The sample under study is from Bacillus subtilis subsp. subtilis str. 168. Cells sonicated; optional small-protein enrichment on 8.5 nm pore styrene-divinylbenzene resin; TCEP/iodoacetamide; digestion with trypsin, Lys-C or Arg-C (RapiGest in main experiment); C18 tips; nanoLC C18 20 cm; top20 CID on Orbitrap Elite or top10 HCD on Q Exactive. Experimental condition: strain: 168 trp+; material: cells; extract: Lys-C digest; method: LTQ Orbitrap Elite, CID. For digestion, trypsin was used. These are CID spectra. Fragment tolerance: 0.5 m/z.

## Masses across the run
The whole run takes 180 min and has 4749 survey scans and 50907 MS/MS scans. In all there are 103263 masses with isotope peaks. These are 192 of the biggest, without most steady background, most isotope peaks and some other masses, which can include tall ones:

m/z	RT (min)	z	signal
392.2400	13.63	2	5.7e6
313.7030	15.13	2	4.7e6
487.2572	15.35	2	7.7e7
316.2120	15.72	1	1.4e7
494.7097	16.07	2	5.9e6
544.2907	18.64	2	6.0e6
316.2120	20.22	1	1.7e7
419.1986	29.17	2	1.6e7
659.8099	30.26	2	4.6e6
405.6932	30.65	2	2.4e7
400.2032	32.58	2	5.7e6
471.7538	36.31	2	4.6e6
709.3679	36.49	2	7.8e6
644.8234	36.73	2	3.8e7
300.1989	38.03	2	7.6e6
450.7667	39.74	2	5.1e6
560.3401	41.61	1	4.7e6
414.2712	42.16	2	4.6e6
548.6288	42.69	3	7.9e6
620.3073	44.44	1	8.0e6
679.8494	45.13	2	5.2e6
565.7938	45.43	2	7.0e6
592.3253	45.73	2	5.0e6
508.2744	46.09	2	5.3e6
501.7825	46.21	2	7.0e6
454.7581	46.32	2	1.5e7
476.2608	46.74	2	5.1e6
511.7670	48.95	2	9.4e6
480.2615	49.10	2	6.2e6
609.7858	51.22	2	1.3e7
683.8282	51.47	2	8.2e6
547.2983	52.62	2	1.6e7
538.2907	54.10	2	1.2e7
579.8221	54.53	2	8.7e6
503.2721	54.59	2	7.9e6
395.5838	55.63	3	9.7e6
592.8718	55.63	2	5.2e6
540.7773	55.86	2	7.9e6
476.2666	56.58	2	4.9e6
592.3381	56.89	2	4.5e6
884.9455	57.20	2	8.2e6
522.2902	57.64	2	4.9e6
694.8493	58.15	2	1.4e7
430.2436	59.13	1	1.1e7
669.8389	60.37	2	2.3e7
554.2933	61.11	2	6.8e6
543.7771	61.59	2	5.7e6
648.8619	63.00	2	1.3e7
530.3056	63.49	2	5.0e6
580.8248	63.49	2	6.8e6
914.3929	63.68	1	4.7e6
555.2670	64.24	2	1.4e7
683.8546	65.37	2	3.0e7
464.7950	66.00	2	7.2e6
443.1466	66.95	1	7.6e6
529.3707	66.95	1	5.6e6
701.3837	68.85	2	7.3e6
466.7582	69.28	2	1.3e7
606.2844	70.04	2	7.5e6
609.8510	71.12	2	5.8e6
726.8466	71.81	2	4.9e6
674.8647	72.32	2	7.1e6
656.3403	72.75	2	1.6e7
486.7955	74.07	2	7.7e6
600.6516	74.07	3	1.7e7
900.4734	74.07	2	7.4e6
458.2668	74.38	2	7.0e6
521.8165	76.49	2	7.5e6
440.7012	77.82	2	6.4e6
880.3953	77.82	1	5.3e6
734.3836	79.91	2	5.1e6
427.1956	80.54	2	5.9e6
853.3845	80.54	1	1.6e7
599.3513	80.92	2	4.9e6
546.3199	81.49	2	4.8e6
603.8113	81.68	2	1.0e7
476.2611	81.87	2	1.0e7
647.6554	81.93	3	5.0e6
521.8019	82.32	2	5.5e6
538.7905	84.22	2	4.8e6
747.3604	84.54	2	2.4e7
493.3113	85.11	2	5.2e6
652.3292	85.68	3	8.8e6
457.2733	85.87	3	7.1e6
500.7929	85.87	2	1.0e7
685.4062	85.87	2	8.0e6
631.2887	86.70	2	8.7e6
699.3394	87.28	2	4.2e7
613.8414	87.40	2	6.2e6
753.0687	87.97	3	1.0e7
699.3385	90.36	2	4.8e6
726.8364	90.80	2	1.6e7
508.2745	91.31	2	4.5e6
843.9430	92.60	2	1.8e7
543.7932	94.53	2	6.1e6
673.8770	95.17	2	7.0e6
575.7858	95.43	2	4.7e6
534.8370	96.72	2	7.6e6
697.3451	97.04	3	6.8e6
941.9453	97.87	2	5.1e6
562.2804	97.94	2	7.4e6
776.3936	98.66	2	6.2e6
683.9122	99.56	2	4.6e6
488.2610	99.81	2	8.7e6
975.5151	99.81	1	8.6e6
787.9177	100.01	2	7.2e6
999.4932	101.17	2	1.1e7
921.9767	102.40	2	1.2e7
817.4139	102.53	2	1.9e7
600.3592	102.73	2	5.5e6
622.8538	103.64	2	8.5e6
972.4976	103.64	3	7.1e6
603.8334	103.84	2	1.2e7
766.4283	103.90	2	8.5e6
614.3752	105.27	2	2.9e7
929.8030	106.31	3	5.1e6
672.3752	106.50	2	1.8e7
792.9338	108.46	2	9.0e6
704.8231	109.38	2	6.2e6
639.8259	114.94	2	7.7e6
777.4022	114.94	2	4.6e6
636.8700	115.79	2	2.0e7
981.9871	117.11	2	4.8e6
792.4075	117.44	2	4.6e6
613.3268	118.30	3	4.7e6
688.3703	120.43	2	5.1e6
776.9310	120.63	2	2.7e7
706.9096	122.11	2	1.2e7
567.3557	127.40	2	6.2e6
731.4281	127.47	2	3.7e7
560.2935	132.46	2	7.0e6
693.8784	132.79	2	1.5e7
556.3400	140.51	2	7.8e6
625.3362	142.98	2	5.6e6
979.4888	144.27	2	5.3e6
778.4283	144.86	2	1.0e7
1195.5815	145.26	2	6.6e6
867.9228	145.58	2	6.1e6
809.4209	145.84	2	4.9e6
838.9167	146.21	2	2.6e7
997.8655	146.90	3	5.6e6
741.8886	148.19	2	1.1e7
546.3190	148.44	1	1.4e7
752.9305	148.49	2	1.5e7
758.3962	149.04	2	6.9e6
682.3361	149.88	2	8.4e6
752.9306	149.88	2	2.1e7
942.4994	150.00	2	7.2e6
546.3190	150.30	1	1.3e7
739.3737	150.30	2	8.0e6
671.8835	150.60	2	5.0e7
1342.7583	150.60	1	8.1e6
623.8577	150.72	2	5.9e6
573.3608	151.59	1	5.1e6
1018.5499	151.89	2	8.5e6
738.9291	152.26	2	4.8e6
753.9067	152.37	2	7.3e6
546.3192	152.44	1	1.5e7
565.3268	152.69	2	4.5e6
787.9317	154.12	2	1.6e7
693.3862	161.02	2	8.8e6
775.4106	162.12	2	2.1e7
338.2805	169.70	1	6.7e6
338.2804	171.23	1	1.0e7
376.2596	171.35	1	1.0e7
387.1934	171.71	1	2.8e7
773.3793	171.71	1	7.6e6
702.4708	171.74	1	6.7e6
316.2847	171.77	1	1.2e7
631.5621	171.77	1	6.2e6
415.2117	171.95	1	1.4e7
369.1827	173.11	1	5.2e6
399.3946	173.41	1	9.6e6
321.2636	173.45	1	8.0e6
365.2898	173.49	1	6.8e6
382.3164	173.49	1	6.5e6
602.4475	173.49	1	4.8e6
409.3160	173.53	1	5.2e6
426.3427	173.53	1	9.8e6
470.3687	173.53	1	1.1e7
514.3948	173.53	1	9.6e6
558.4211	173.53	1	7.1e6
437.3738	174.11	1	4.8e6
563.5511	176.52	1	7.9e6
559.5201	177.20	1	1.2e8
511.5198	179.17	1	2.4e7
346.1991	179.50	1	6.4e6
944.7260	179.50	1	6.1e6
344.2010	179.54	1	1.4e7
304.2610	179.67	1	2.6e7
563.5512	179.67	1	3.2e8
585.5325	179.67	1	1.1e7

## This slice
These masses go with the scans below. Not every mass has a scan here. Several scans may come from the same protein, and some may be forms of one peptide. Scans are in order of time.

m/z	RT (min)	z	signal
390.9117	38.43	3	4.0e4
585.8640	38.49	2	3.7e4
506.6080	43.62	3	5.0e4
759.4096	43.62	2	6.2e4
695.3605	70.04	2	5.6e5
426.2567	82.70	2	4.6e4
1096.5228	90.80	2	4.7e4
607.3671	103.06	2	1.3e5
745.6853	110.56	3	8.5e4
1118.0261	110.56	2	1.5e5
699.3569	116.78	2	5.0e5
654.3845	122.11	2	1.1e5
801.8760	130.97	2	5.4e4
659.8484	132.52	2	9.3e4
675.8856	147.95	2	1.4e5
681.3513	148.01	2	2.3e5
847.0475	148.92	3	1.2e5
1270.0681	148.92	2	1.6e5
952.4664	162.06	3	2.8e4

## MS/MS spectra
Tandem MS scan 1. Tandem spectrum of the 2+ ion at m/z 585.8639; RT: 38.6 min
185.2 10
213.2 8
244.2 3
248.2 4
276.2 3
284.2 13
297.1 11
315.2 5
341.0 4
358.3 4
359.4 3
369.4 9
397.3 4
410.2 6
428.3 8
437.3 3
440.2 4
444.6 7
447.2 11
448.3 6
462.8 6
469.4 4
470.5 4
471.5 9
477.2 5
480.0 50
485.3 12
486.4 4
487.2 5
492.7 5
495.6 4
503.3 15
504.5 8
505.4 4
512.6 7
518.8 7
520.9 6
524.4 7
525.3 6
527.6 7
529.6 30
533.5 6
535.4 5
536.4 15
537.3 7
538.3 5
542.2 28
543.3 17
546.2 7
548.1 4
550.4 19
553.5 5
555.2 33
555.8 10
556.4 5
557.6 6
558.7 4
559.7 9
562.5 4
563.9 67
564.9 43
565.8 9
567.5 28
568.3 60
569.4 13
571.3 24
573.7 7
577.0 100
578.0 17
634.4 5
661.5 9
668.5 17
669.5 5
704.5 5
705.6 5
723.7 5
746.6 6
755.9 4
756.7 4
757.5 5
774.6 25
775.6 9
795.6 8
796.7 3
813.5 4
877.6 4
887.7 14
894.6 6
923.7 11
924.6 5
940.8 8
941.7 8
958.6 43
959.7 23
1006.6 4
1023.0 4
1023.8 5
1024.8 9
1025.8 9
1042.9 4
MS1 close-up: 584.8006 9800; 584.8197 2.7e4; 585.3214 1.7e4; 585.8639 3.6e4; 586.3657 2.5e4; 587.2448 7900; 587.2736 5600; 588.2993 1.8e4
Fragment ions: a2 (185.2); b2 (213.2); y2 (248.2); b3 (284.2); y3-H2O (358.3); a4 (369.4); b4 (397.3); y8 2+ (480.0); y9 2+ (529.6); precursor-H2O 2+ (577.0); y5 (661.5); y6-NH3 (757.5); y6 (774.6); y6 13C (775.6); b7 (795.6); b7 13C (796.7); y7 (887.7); b8 (923.7); b8 13C (924.6); y8 (958.6); y8 13C (959.7); b9 (1024.8)
First choice: IVAILREQTK (99%)

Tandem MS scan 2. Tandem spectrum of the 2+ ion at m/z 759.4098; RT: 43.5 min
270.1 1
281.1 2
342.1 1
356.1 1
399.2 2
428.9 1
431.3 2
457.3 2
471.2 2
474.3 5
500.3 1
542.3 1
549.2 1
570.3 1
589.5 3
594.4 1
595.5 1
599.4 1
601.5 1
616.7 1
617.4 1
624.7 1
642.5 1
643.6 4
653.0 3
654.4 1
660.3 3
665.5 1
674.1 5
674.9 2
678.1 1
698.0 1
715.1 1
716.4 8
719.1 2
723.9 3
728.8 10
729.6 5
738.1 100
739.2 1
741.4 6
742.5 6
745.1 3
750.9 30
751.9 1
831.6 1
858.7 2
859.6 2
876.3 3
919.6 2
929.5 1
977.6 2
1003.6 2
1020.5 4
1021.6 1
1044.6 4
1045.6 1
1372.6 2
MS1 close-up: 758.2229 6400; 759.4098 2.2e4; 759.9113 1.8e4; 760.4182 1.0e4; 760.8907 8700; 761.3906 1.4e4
Fragment ions: b4 (399.2); y3-NH3 (457.3); y3 (474.3); y4 (589.5); y5 (660.3); y12 2+ (723.9); y6-NH3 (742.5); y7 (919.6); y8 (1020.5); y8 13C (1021.6); b10 (1044.6); b10 13C (1045.6)
First choice: AVVEVTC[Carbamidomethyl]VADRK[Carbamyl]K (90%)

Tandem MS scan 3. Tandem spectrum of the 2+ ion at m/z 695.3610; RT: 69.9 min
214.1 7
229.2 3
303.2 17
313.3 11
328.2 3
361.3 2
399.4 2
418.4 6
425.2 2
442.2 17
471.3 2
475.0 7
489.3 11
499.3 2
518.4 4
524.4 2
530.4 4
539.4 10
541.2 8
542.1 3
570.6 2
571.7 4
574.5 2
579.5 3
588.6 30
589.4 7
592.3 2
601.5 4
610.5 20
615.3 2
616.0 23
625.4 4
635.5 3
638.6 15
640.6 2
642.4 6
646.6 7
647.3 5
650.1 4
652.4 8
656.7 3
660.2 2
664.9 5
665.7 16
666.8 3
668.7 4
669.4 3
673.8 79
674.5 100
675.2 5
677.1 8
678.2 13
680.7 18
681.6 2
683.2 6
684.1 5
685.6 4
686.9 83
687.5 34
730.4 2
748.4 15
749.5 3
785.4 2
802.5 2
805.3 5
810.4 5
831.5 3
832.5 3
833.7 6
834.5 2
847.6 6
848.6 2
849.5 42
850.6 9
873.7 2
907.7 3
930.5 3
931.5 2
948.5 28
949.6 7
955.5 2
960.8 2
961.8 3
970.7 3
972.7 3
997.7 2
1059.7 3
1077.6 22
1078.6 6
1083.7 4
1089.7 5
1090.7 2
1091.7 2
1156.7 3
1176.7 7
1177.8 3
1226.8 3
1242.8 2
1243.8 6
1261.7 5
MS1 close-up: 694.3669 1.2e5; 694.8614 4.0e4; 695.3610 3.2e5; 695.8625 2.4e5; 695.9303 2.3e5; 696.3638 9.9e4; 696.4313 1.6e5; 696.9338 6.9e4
Fragment ions: b2 (214.1); y2 (303.2); b3 (313.3); y3 (418.4); b4 (442.2); y4-H2O (471.3); y4 (489.3); y9 2+ (539.4); b5 (541.2); b5 13C (542.1); y10 2+ or y5 (588.6); y11 2+ (638.6); b6 (642.4); y6-H2O (730.4); y6 (748.4); y6 13C (749.5); b7 (802.5); y7-H2O (831.5); y7 (849.5); y7 13C (850.6); y8-H2O (930.5); y8 (948.5); y8 13C (949.6); y9 (1077.6); y9 13C (1078.6); y10 (1176.7); y10 13C (1177.8); b11 (1243.8)
First choice: [Carbamyl]-AVVEVTC[Carbamidomethyl]VADRK (90%)

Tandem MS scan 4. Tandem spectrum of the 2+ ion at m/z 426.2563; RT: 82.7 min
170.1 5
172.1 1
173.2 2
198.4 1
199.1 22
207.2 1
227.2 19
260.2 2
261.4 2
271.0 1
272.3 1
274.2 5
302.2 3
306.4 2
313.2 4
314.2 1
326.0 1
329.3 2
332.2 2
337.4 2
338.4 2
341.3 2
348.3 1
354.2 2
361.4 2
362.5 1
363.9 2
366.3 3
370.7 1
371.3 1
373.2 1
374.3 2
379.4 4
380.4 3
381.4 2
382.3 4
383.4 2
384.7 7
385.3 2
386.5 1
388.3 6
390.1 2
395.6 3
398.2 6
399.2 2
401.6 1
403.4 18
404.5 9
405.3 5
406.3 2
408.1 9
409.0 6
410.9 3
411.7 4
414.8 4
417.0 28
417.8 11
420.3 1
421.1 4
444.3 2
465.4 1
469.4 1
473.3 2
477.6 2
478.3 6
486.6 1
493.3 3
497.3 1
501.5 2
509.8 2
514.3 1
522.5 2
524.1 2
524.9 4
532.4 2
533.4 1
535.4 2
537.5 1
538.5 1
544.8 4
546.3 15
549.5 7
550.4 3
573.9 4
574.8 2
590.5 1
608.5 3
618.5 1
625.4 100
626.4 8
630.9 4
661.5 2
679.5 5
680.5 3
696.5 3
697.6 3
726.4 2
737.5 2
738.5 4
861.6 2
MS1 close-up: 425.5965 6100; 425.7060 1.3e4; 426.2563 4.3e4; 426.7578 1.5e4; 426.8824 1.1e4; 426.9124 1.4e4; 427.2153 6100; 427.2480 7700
Fragment ions: a2 (199.1); b2 (227.2); b3 (374.3); y3 (379.4); precursor-H2O 2+ (417.0); y4 (478.3); y5 (625.4); y5 13C (626.4); y6 (738.5)
First choice: LLFVTMK (55%)

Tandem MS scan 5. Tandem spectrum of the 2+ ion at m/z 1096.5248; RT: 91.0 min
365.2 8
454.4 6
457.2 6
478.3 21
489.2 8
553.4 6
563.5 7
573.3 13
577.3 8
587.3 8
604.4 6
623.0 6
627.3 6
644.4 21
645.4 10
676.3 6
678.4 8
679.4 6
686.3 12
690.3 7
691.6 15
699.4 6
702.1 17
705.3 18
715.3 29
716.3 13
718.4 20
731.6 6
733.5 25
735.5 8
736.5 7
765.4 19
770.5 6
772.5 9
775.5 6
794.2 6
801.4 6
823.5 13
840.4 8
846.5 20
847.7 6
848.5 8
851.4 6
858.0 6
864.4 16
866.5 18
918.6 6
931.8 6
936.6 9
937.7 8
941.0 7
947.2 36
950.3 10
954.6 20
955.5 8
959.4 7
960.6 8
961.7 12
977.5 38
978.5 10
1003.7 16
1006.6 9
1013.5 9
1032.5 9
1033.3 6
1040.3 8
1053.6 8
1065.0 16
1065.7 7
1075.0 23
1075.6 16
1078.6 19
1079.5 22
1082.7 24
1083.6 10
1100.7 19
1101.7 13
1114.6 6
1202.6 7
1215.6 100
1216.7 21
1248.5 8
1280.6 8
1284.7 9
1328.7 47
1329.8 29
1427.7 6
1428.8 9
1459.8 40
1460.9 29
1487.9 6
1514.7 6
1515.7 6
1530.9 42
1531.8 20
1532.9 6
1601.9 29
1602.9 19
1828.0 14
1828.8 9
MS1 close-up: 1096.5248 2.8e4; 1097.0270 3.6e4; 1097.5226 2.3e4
Fragment ions: y3 (365.2); y4 (478.3); b5-H2O (573.3); b6-H2O (644.4); y6 (678.4); b7 (733.5); y7 (765.4); y15 2+ (801.4); b8-H2O (846.5); y8-H2O (848.5); b16 2+ (858.0); b8 (864.4); y8 (866.5); y17 2+ (947.2); b9-NH3 (960.6); b9 (977.5); b9 13C (978.5); y9 (1003.7); b10-NH3 (1075.6); y10 (1100.7); y10 13C (1101.7); y11 (1215.6); y11 13C (1216.7); y12 (1328.7); y12 13C (1329.8); b13 (1427.7); y13 (1459.8); y13 13C (1460.9); b14 (1514.7); b14 13C (1515.7); y14 (1530.9); y14 13C (1531.8); y15 (1601.9); y15 13C (1602.9); b17 (1828.0); b17 13C (1828.8)
First choice: EAVYQAAMLDPHTSAELSMK (99%)

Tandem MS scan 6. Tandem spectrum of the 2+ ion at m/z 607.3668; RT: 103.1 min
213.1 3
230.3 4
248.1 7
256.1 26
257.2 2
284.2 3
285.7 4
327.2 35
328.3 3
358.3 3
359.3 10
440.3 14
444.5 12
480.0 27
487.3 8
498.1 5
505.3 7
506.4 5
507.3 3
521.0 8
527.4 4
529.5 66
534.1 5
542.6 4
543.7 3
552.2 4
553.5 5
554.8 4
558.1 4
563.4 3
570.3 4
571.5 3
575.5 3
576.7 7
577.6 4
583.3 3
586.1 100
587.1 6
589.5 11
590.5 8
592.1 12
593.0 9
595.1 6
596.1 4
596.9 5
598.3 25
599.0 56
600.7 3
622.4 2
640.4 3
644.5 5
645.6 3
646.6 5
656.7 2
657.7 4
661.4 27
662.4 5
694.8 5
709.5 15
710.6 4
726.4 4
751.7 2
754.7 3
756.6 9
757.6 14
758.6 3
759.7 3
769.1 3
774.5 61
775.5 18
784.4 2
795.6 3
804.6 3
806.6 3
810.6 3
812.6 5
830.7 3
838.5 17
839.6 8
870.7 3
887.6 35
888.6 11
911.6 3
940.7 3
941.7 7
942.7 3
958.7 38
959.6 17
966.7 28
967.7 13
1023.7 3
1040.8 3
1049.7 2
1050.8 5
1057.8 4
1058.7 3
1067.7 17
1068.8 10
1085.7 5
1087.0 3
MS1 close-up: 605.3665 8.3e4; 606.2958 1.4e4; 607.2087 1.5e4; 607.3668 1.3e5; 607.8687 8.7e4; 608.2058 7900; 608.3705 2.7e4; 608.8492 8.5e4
Compared with scan 1, the neutral mass is about 43.01 Da heavier. Recurring here: that scan's y2, y5, y6, y7, y8, y8 2+ and y9 2+. Moved by the same mass: that scan's b2 to 256.1, b3 to 327.2, b4 to 440.3, b7 to 838.5, b8 to 966.7.
Fragment ions: y2-H2O (230.3); y2 (248.1); b2 (256.1); b3 (327.2); y3-H2O (358.3); y3-NH3 (359.3); b4 (440.3); y7 2+ (444.5); y8 2+ (480.0); y4 (505.3); y9 2+ (529.5); b5 (553.5); precursor-H2O 2+ (598.3); y5 (661.4); y5 13C (662.4); b6 (709.5); b6 13C (710.6); y6-H2O (756.6); y6-NH3 (757.6); y6-NH3 13C (758.6); y6 (774.5); y6 13C (775.5); b7 (838.5); b7 13C (839.6); y7 (887.6); y7 13C (888.6); y8-H2O (940.7); y8 (958.7); y8 13C (959.6); b8 (966.7); b8 13C (967.7); b9-H2O (1049.7); y9 (1057.8); y9 13C (1058.7); b9 (1067.7); b9 13C (1068.8)
First choice: [Carbamyl]-IVAILREQTK (90%)

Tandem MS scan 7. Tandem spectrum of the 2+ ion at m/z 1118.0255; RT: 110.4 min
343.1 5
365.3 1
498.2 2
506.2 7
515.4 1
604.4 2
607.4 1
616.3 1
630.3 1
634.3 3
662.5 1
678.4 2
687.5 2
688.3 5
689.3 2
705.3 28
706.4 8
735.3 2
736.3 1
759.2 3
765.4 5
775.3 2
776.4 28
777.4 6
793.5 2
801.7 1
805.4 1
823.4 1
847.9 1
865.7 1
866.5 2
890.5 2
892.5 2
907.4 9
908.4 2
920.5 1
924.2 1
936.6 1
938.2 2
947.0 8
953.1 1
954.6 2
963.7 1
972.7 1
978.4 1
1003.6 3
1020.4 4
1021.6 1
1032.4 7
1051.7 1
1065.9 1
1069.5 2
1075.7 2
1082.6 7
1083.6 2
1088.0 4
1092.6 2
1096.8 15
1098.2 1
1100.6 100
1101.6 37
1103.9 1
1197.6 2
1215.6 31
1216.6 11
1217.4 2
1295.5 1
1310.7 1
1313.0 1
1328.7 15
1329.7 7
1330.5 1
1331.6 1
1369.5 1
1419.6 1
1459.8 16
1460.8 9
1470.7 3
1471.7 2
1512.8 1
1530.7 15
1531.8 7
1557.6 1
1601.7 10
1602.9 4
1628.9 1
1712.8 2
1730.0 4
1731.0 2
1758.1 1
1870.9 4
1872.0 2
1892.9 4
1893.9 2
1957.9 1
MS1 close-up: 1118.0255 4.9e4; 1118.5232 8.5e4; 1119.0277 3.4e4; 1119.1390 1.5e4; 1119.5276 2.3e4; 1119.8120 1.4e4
Against scan 5, this peptide measures about 43.00 Da heavier. Recurring here: that scan's y7, y10, y11, y12, y13, y14, y15 and y17 2+. Shifted by that mass: scan 5's b7 to 776.4, b8 to 907.4, b9 to 1020.4, b13 to 1470.7, b17 to 1870.9.
Fragment ions: b3 (343.1); b4 (506.2); b5 (634.3); y6 (678.4); b6-H2O (687.5); b6-NH3 (688.3); b6-NH3 13C (689.3); b6 (705.3); b6 13C (706.4); y7 (765.4); b7 (776.4); b7 13C (777.4); b8 (907.4); b8 13C (908.4); y17 2+ (947.0); b9 (1020.4); b9 13C (1021.6); y10-H2O (1082.6); y10 (1100.6); y10 13C (1101.6); y11 (1215.6); y11 13C (1216.6); y12 (1328.7); y12 13C (1329.7); y13 (1459.8); y13 13C (1460.8); b13 (1470.7); b13 13C (1471.7); y14 (1530.7); y14 13C (1531.8); y15 (1601.7); y15 13C (1602.9); y16 (1730.0); y16 13C (1731.0); b17 (1870.9); b17 13C (1872.0); y17 (1892.9); y17 13C (1893.9)
First choice: [Carbamyl]-EAVYQAAMLDPHTSAELSMK (90%)

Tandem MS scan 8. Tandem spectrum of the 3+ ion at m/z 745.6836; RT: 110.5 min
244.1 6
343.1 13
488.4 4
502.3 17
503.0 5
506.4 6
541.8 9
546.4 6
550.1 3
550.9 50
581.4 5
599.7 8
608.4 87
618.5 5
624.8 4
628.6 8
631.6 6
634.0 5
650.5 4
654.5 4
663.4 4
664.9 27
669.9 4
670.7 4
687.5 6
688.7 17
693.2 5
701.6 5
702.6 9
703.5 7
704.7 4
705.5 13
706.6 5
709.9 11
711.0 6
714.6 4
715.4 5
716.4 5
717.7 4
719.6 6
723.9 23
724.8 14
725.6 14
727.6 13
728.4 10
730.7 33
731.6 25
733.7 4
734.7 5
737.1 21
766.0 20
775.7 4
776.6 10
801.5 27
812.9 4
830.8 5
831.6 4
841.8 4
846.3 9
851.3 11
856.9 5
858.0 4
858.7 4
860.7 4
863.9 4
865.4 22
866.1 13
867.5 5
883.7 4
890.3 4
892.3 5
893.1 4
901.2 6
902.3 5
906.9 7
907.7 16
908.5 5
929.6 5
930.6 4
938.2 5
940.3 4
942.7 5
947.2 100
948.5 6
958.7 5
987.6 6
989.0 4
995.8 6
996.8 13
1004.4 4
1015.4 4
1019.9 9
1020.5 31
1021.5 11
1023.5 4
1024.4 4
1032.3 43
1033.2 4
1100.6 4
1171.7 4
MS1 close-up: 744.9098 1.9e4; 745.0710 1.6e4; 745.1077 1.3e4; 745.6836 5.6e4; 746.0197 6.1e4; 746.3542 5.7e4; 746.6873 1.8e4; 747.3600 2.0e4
Same neutral mass as scan 7, in a different charge state and at about the same time. The peaks in common include that scan's b3, b4, b6, b7, b9, y10 and y17 2+.
Fragment ions: b2 (244.1); b3 (343.1); y9 2+ (502.3); b4 (506.4); y10-H2O 2+ (541.8); y10 2+ (550.9); y11 2+ (608.4); y12 2+ or y18 3+ (664.9); y19 3+ (688.7); b6 (705.5); b6 13C (706.6); y13 2+ (730.7); y14 2+ (766.0); b7 (776.6); y15 2+ (801.5); y16 2+ (865.4); y17 2+ (947.2); y18 2+ (996.8); b9 (1020.5); b9 13C (1021.5); y19 2+ (1032.3); y10 (1100.6)
First choice: [Carbamyl]-EAVYQAAMLDPHTSAELSMK (90%)

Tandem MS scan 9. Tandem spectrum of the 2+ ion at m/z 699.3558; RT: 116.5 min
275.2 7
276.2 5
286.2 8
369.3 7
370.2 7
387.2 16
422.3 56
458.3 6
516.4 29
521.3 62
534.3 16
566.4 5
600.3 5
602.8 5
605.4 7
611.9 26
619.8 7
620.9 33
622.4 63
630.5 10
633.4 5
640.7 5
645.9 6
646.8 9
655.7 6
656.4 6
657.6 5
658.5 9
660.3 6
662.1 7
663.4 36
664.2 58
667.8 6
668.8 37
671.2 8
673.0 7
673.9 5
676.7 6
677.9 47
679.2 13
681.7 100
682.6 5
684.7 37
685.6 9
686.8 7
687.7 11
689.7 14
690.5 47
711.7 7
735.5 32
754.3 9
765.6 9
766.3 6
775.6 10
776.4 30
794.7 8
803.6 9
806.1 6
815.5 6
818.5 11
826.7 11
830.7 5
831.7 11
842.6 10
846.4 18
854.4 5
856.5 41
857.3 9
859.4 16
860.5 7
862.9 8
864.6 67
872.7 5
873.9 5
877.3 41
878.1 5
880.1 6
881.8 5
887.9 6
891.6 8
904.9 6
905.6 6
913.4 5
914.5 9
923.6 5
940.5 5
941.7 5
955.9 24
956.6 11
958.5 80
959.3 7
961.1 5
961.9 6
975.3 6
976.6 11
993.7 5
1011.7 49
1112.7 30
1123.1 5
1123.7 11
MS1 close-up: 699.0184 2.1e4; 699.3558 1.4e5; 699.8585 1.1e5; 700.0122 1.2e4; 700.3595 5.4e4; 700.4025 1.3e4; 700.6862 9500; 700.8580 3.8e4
Fragment ions: y2 (275.2); b2 (286.2); b3-H2O (369.3); b3-NH3 (370.2); b3 (387.2); y3 (422.3); b4-H2O (516.4); y4 (521.3); b4 (534.3); y5-NH3 (605.4); y10-H2O 2+ (611.9); y10 2+ (620.9); y5 (622.4); b5 (663.4); precursor-H2O 2+ (690.5); y6 (735.5); b6 (776.4); b7-H2O (859.4); y7 (864.6); b8 (976.6); y8-H2O (993.7); y8 (1011.7); y9 (1112.7); b9 (1123.7)
First choice: [Carbamyl]-NQTFELTVFQK (90%)

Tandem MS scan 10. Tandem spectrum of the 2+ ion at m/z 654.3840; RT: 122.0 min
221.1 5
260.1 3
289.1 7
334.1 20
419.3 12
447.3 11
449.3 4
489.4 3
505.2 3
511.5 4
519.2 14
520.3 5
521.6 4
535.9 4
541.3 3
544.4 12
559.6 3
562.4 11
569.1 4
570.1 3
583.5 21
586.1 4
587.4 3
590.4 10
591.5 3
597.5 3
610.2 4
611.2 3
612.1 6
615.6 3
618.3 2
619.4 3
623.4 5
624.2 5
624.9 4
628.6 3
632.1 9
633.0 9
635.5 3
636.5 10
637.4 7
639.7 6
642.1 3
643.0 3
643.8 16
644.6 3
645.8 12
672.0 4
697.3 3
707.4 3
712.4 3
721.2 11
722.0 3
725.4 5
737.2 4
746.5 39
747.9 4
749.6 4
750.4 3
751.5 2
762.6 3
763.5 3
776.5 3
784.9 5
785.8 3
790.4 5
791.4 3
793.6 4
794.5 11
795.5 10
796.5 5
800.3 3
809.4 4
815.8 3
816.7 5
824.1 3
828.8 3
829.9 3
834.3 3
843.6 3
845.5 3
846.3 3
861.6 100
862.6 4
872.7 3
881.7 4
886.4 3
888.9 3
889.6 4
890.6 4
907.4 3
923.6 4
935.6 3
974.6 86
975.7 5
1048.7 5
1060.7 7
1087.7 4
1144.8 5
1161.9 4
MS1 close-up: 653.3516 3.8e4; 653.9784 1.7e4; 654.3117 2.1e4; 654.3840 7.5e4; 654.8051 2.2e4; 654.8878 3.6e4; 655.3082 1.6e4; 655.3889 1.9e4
Fragment ions: b2 (221.1); b3 (334.1); a4 (419.3); b4 (447.3); y9 2+ or b5-H2O (544.4); b5 (562.4); y5 (583.5); b6-H2O (707.4); b6 (725.4); y6 (746.5); a7 (794.5); y7-H2O (843.6); y7 (861.6); y7 13C (862.6); b8 (935.6); y8 (974.6); y8 13C (975.7); y9 (1087.7); y10 (1144.8)
First choice: YGIIDYPILLK (99%)

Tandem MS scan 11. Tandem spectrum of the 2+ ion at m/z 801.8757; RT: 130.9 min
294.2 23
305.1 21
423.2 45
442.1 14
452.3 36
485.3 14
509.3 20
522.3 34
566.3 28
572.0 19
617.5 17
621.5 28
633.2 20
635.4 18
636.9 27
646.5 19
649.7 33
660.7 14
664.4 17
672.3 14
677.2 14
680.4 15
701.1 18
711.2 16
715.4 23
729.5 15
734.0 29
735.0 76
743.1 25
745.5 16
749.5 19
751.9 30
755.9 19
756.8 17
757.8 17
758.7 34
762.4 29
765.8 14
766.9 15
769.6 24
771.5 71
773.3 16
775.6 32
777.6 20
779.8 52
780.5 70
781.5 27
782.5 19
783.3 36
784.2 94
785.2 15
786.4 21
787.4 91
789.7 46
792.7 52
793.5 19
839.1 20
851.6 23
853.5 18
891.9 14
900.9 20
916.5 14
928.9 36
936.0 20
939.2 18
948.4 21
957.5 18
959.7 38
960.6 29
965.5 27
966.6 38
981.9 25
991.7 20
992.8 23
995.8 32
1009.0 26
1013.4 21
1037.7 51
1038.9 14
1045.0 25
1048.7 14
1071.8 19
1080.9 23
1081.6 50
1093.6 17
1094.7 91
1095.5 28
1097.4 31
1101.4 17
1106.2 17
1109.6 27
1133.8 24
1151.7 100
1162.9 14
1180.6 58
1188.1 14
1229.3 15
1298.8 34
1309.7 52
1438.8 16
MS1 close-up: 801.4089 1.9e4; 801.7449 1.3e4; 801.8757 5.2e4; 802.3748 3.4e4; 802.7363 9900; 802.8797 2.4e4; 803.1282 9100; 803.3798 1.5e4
Fragment ions: y2 (294.2); b3 (305.1); y3 (423.2); b4 (452.3); b5 (509.3); y4 (522.3); b6 (566.3); y5 (621.5); precursor-H2O 2+ (792.7); y7 (851.6); b9 (853.5); y8 (966.6); y9 (1037.7); b11 (1081.6); y10 (1094.7); y10 13C (1095.5); y11 (1151.7); b12 (1180.6); y12 (1298.8); b13 (1309.7); b14-H2O (1438.8)
First choice: [Carbamyl]-GGFFGGADTEVVEFK (85%)

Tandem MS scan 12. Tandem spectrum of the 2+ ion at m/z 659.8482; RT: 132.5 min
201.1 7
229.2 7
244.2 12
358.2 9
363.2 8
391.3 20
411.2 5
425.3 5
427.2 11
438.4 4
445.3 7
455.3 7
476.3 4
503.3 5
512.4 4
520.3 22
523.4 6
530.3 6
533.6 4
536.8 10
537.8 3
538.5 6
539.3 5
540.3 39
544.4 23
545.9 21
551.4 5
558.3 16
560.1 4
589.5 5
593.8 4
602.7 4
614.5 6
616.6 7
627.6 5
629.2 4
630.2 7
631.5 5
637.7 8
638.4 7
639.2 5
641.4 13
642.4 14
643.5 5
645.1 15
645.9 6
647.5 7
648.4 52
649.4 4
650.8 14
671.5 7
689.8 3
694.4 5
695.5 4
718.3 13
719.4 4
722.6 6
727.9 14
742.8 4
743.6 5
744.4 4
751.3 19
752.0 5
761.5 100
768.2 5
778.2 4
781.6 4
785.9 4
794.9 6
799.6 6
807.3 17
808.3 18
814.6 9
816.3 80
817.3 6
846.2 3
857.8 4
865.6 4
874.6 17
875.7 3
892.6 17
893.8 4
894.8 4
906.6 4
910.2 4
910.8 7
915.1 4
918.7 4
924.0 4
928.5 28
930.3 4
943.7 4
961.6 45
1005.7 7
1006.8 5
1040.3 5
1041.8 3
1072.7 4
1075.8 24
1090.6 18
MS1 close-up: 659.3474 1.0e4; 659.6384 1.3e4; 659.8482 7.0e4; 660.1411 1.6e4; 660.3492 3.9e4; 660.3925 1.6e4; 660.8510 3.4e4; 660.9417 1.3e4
Fragment ions: a2 (201.1); b2 (229.2); y2 (244.2); b3 (358.2); y3 (391.3); b4-H2O (427.2); b4 (445.3); y4-NH3 (503.3); y4 (520.3); b5-H2O (540.3); y9 2+ (545.9); b5 (558.3); y5 (648.4); y5 13C (649.4); precursor-H2O 2+ (650.8); b6 (671.5); y6 (761.5); b7-H2O (781.6); b7 (799.6); y7 (874.6); y7 13C (875.7); b8 (928.5); y8 (961.6); y9-H2O (1072.7); y9 (1090.6)
First choice: DLESIIQEFPK (99%)

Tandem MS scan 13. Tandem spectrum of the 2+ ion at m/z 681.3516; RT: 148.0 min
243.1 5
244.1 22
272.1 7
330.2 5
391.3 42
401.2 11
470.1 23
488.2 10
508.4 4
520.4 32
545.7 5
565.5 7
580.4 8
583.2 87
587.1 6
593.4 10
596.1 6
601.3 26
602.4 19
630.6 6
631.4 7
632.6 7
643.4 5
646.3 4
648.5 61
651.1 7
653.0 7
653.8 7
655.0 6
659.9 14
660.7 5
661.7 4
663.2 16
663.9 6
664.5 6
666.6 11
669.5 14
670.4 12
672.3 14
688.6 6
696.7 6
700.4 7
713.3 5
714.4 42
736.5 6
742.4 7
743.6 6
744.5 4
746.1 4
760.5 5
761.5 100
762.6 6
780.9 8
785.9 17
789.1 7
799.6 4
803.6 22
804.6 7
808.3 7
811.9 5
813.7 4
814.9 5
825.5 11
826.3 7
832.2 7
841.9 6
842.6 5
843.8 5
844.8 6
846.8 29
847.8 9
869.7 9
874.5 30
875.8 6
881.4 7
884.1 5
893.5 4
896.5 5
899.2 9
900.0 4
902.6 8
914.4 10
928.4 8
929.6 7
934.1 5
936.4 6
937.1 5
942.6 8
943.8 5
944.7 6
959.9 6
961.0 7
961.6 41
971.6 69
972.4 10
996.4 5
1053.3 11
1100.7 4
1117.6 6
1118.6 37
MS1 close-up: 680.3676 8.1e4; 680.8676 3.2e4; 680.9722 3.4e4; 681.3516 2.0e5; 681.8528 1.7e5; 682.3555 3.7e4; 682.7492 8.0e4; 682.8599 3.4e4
Compared with scan 12, the neutral mass is about 43.01 Da heavier. Shared peaks include that scan's y3, y4, y5, y6, y7 and y8. Shifted by that mass: scan 12's b2 to 272.1, b3 to 401.2, b4 to 488.2, b5 to 601.3, b6 to 714.4.
Fragment ions: a2 or y2 (244.1); b2 (272.1); y3 (391.3); b3 (401.2); b4 (488.2); y4 (520.4); y10-H2O 2+ (593.4); b5 (601.3); y5 (648.5); precursor-H2O 2+ (672.3); b6 (714.4); y6 (761.5); y6 13C (762.6); b7-NH3 (825.5); b7 (842.6); y7 (874.5); y8 (961.6); b8 (971.6); b8 13C (972.4); b9 (1118.6)
First choice: [Carbamyl]-DLESIIQEFPK (90%)

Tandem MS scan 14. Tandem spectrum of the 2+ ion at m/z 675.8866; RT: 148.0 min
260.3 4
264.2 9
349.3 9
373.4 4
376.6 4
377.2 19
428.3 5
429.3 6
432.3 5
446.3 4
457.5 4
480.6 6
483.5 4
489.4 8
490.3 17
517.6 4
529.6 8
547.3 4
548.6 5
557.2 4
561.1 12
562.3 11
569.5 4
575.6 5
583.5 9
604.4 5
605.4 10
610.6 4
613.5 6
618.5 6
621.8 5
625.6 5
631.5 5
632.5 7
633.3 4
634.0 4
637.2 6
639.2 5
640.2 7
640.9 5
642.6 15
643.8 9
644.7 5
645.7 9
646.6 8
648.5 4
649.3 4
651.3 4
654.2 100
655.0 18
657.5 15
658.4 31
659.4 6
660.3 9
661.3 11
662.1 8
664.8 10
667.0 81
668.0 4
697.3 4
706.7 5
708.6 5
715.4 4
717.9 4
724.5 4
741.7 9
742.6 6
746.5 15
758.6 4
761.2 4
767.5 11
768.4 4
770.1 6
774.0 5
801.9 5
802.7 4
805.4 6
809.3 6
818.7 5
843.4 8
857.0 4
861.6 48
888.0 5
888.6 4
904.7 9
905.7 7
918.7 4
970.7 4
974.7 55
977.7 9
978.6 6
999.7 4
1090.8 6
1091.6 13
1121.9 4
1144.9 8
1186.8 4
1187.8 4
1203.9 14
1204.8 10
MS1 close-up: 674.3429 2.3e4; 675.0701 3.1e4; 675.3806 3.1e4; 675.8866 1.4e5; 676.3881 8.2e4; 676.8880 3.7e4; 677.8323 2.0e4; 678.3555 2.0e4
Compared with scan 10, this peptide measures about 43.01 Da heavier. The peaks in common include scan 10's y5, y6, y7, y8 and y10. Shifted by that mass: that scan's b2 to 264.2, b3 to 377.2, b4 to 490.3, b5 to 605.4, b8 to 978.6.
Fragment ions: y2 (260.3); b2 (264.2); a3 (349.3); y3 (373.4); b3 (377.2); b4 (490.3); y5 (583.5); b5 (605.4); precursor-H2O 2+ (667.0); y6 (746.5); y7 (861.6); y8 (974.7); b8 (978.6); b9 (1091.6); y10 (1144.9); b10-H2O (1186.8)
First choice: [Carbamyl]-YGIIDYPILLK (85%)

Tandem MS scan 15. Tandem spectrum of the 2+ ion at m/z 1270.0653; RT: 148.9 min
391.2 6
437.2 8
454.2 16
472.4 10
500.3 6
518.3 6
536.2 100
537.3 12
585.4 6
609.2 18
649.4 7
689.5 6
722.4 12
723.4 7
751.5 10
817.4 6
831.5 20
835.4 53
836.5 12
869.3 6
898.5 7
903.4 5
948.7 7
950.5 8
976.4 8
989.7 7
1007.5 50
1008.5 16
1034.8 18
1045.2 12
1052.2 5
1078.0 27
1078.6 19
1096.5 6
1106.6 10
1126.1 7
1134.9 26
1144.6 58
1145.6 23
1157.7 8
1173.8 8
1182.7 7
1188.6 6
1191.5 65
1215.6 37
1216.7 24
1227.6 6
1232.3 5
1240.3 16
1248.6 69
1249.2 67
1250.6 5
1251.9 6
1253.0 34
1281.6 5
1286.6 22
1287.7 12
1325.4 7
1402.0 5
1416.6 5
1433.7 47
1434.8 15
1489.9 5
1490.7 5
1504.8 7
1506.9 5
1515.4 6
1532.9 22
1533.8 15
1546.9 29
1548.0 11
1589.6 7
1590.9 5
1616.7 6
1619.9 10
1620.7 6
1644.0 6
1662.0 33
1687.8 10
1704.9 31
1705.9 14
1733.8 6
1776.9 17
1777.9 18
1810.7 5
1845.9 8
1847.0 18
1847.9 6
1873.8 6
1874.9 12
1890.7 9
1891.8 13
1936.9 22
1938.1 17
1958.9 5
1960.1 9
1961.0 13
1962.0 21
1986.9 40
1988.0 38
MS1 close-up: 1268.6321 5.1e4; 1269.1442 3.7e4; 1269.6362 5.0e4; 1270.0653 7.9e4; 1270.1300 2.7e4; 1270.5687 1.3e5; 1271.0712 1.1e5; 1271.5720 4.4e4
Fragment ions: b4-H2O (454.2); b4 (472.4); y4-H2O (518.3); y4 (536.2); y4 13C (537.3); b5-H2O (585.4); y5 (649.4); y6-H2O (817.4); y14 2+ (831.5); y6 (835.4); y6 13C (836.5); y7 (950.5); y8 (1007.5); y8 13C (1008.5); y17 2+ (1034.8); y18 2+ (1078.0); b9 (1106.6); y19 2+ (1134.9); y9 (1144.6); y9 13C (1145.6); y20 2+ (1191.5); y10 (1215.6); y10 13C (1216.7); y11 (1286.6); y11 13C (1287.7); y12-NH3 (1416.6); y12 (1433.7); y12 13C (1434.8); b13 (1532.9); b13 13C (1533.8); y13 (1546.9); y13 13C (1548.0); b14 (1589.6); y14 (1662.0); b15 (1704.9); b15 13C (1705.9); y15 (1776.9); y15 13C (1777.9); b16 (1890.7); y16 (1936.9)
First choice: [Carbamyl]-DIISMC[Carbamidomethyl]DDLFAAHGDWLPEYK (85%)

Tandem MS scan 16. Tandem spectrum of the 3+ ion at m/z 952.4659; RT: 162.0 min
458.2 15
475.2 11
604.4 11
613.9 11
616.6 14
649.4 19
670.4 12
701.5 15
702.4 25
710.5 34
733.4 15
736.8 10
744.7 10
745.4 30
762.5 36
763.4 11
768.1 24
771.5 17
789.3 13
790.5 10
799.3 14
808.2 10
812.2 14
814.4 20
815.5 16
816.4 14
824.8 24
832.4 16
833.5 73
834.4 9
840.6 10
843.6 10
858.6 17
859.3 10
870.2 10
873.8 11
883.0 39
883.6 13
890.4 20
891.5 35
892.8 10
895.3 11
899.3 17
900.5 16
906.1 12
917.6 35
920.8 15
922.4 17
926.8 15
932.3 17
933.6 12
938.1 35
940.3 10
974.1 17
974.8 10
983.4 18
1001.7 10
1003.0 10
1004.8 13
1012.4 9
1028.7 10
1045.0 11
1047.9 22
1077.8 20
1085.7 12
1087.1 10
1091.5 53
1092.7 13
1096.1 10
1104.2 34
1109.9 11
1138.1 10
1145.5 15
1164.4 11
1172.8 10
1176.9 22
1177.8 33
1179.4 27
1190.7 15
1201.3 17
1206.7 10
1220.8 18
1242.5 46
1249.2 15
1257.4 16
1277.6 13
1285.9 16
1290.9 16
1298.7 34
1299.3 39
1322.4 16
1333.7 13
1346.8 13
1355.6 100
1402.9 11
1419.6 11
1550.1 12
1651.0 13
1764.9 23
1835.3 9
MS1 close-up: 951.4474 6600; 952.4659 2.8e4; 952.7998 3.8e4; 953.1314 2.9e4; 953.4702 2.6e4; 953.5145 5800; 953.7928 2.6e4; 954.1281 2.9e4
Fragment ions: y5 (649.4); b6 (670.4); b12-H2O 2+ (701.5); b12 2+ (710.5); y6-NH3 (745.4); y6 (762.5); y6 13C (763.4); b13 2+ (768.1); b7 or b14 2+ (833.5); b15 2+ (883.0); y7 (891.5); b16-H2O 2+ (917.6); b16 2+ (926.8); b17-H2O 2+ (974.1); y8 (1004.8); y9 (1091.5); y9 13C (1092.7); b19 2+ (1104.2); b20 2+ (1177.8); y10 (1190.7); b21 2+ (1242.5); b22 2+ (1298.7); b23 2+ (1355.6); b15 (1764.9)
First choice: [Carbamyl]-GEKPNTYPFDNIDMVSIEIFELLQ (30%); else GEK[Carbamyl]PNTYPFDNIDMVSIEIFELLQ (30%)

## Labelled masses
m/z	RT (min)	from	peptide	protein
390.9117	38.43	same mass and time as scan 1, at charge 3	IVAILREQTK	yokE
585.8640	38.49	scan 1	IVAILREQTK	yokE
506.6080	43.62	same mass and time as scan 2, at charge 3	AVVEVTC[Carbamidomethyl]VADRK[Carbamyl]K	melA
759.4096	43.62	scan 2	AVVEVTC[Carbamidomethyl]VADRK[Carbamyl]K	melA
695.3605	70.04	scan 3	[Carbamyl]-AVVEVTC[Carbamidomethyl]VADRK	melA
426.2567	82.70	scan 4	LLFVTMK (uncertain)	yokE, if the peptide is right
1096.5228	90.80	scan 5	EAVYQAAMLDPHTSAELSMK	melA
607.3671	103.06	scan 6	[Carbamyl]-IVAILREQTK	yokE
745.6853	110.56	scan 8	[Carbamyl]-EAVYQAAMLDPHTSAELSMK	melA
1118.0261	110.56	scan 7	[Carbamyl]-EAVYQAAMLDPHTSAELSMK	melA
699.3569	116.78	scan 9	[Carbamyl]-NQTFELTVFQK	ykuJ
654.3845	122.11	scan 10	YGIIDYPILLK	yokE
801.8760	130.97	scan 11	[Carbamyl]-GGFFGGADTEVVEFK	yokE
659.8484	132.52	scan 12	DLESIIQEFPK	yokE
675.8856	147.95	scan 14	[Carbamyl]-YGIIDYPILLK	yokE
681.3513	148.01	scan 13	[Carbamyl]-DLESIIQEFPK	yokE
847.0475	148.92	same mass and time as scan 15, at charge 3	[Carbamyl]-DIISMC[Carbamidomethyl]DDLFAAHGDWLPEYK	melA
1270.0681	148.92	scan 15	[Carbamyl]-DIISMC[Carbamidomethyl]DDLFAAHGDWLPEYK	melA
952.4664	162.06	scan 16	[Carbamyl]-GEKPNTYPFDNIDMVSIEIFELLQ (only a guess)	ykuJ, if the peptide is right

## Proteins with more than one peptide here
- Scans 1, 6, 10, 11, 12, 13 and 14: 4 peptides of SPbeta prophage-derived uncharacterized protein YokE (yokE, O32002). These scans cover residues 12-33, 86-100 and 151-160 of its 160 residues. Scan 4 may belong here too.
- Scans 2, 3, 5, 7, 8 and 15: 4 peptides of Alpha-galactosidase (melA, O34645). These scans cover residues 343-355 and 392-432 of its 432 residues.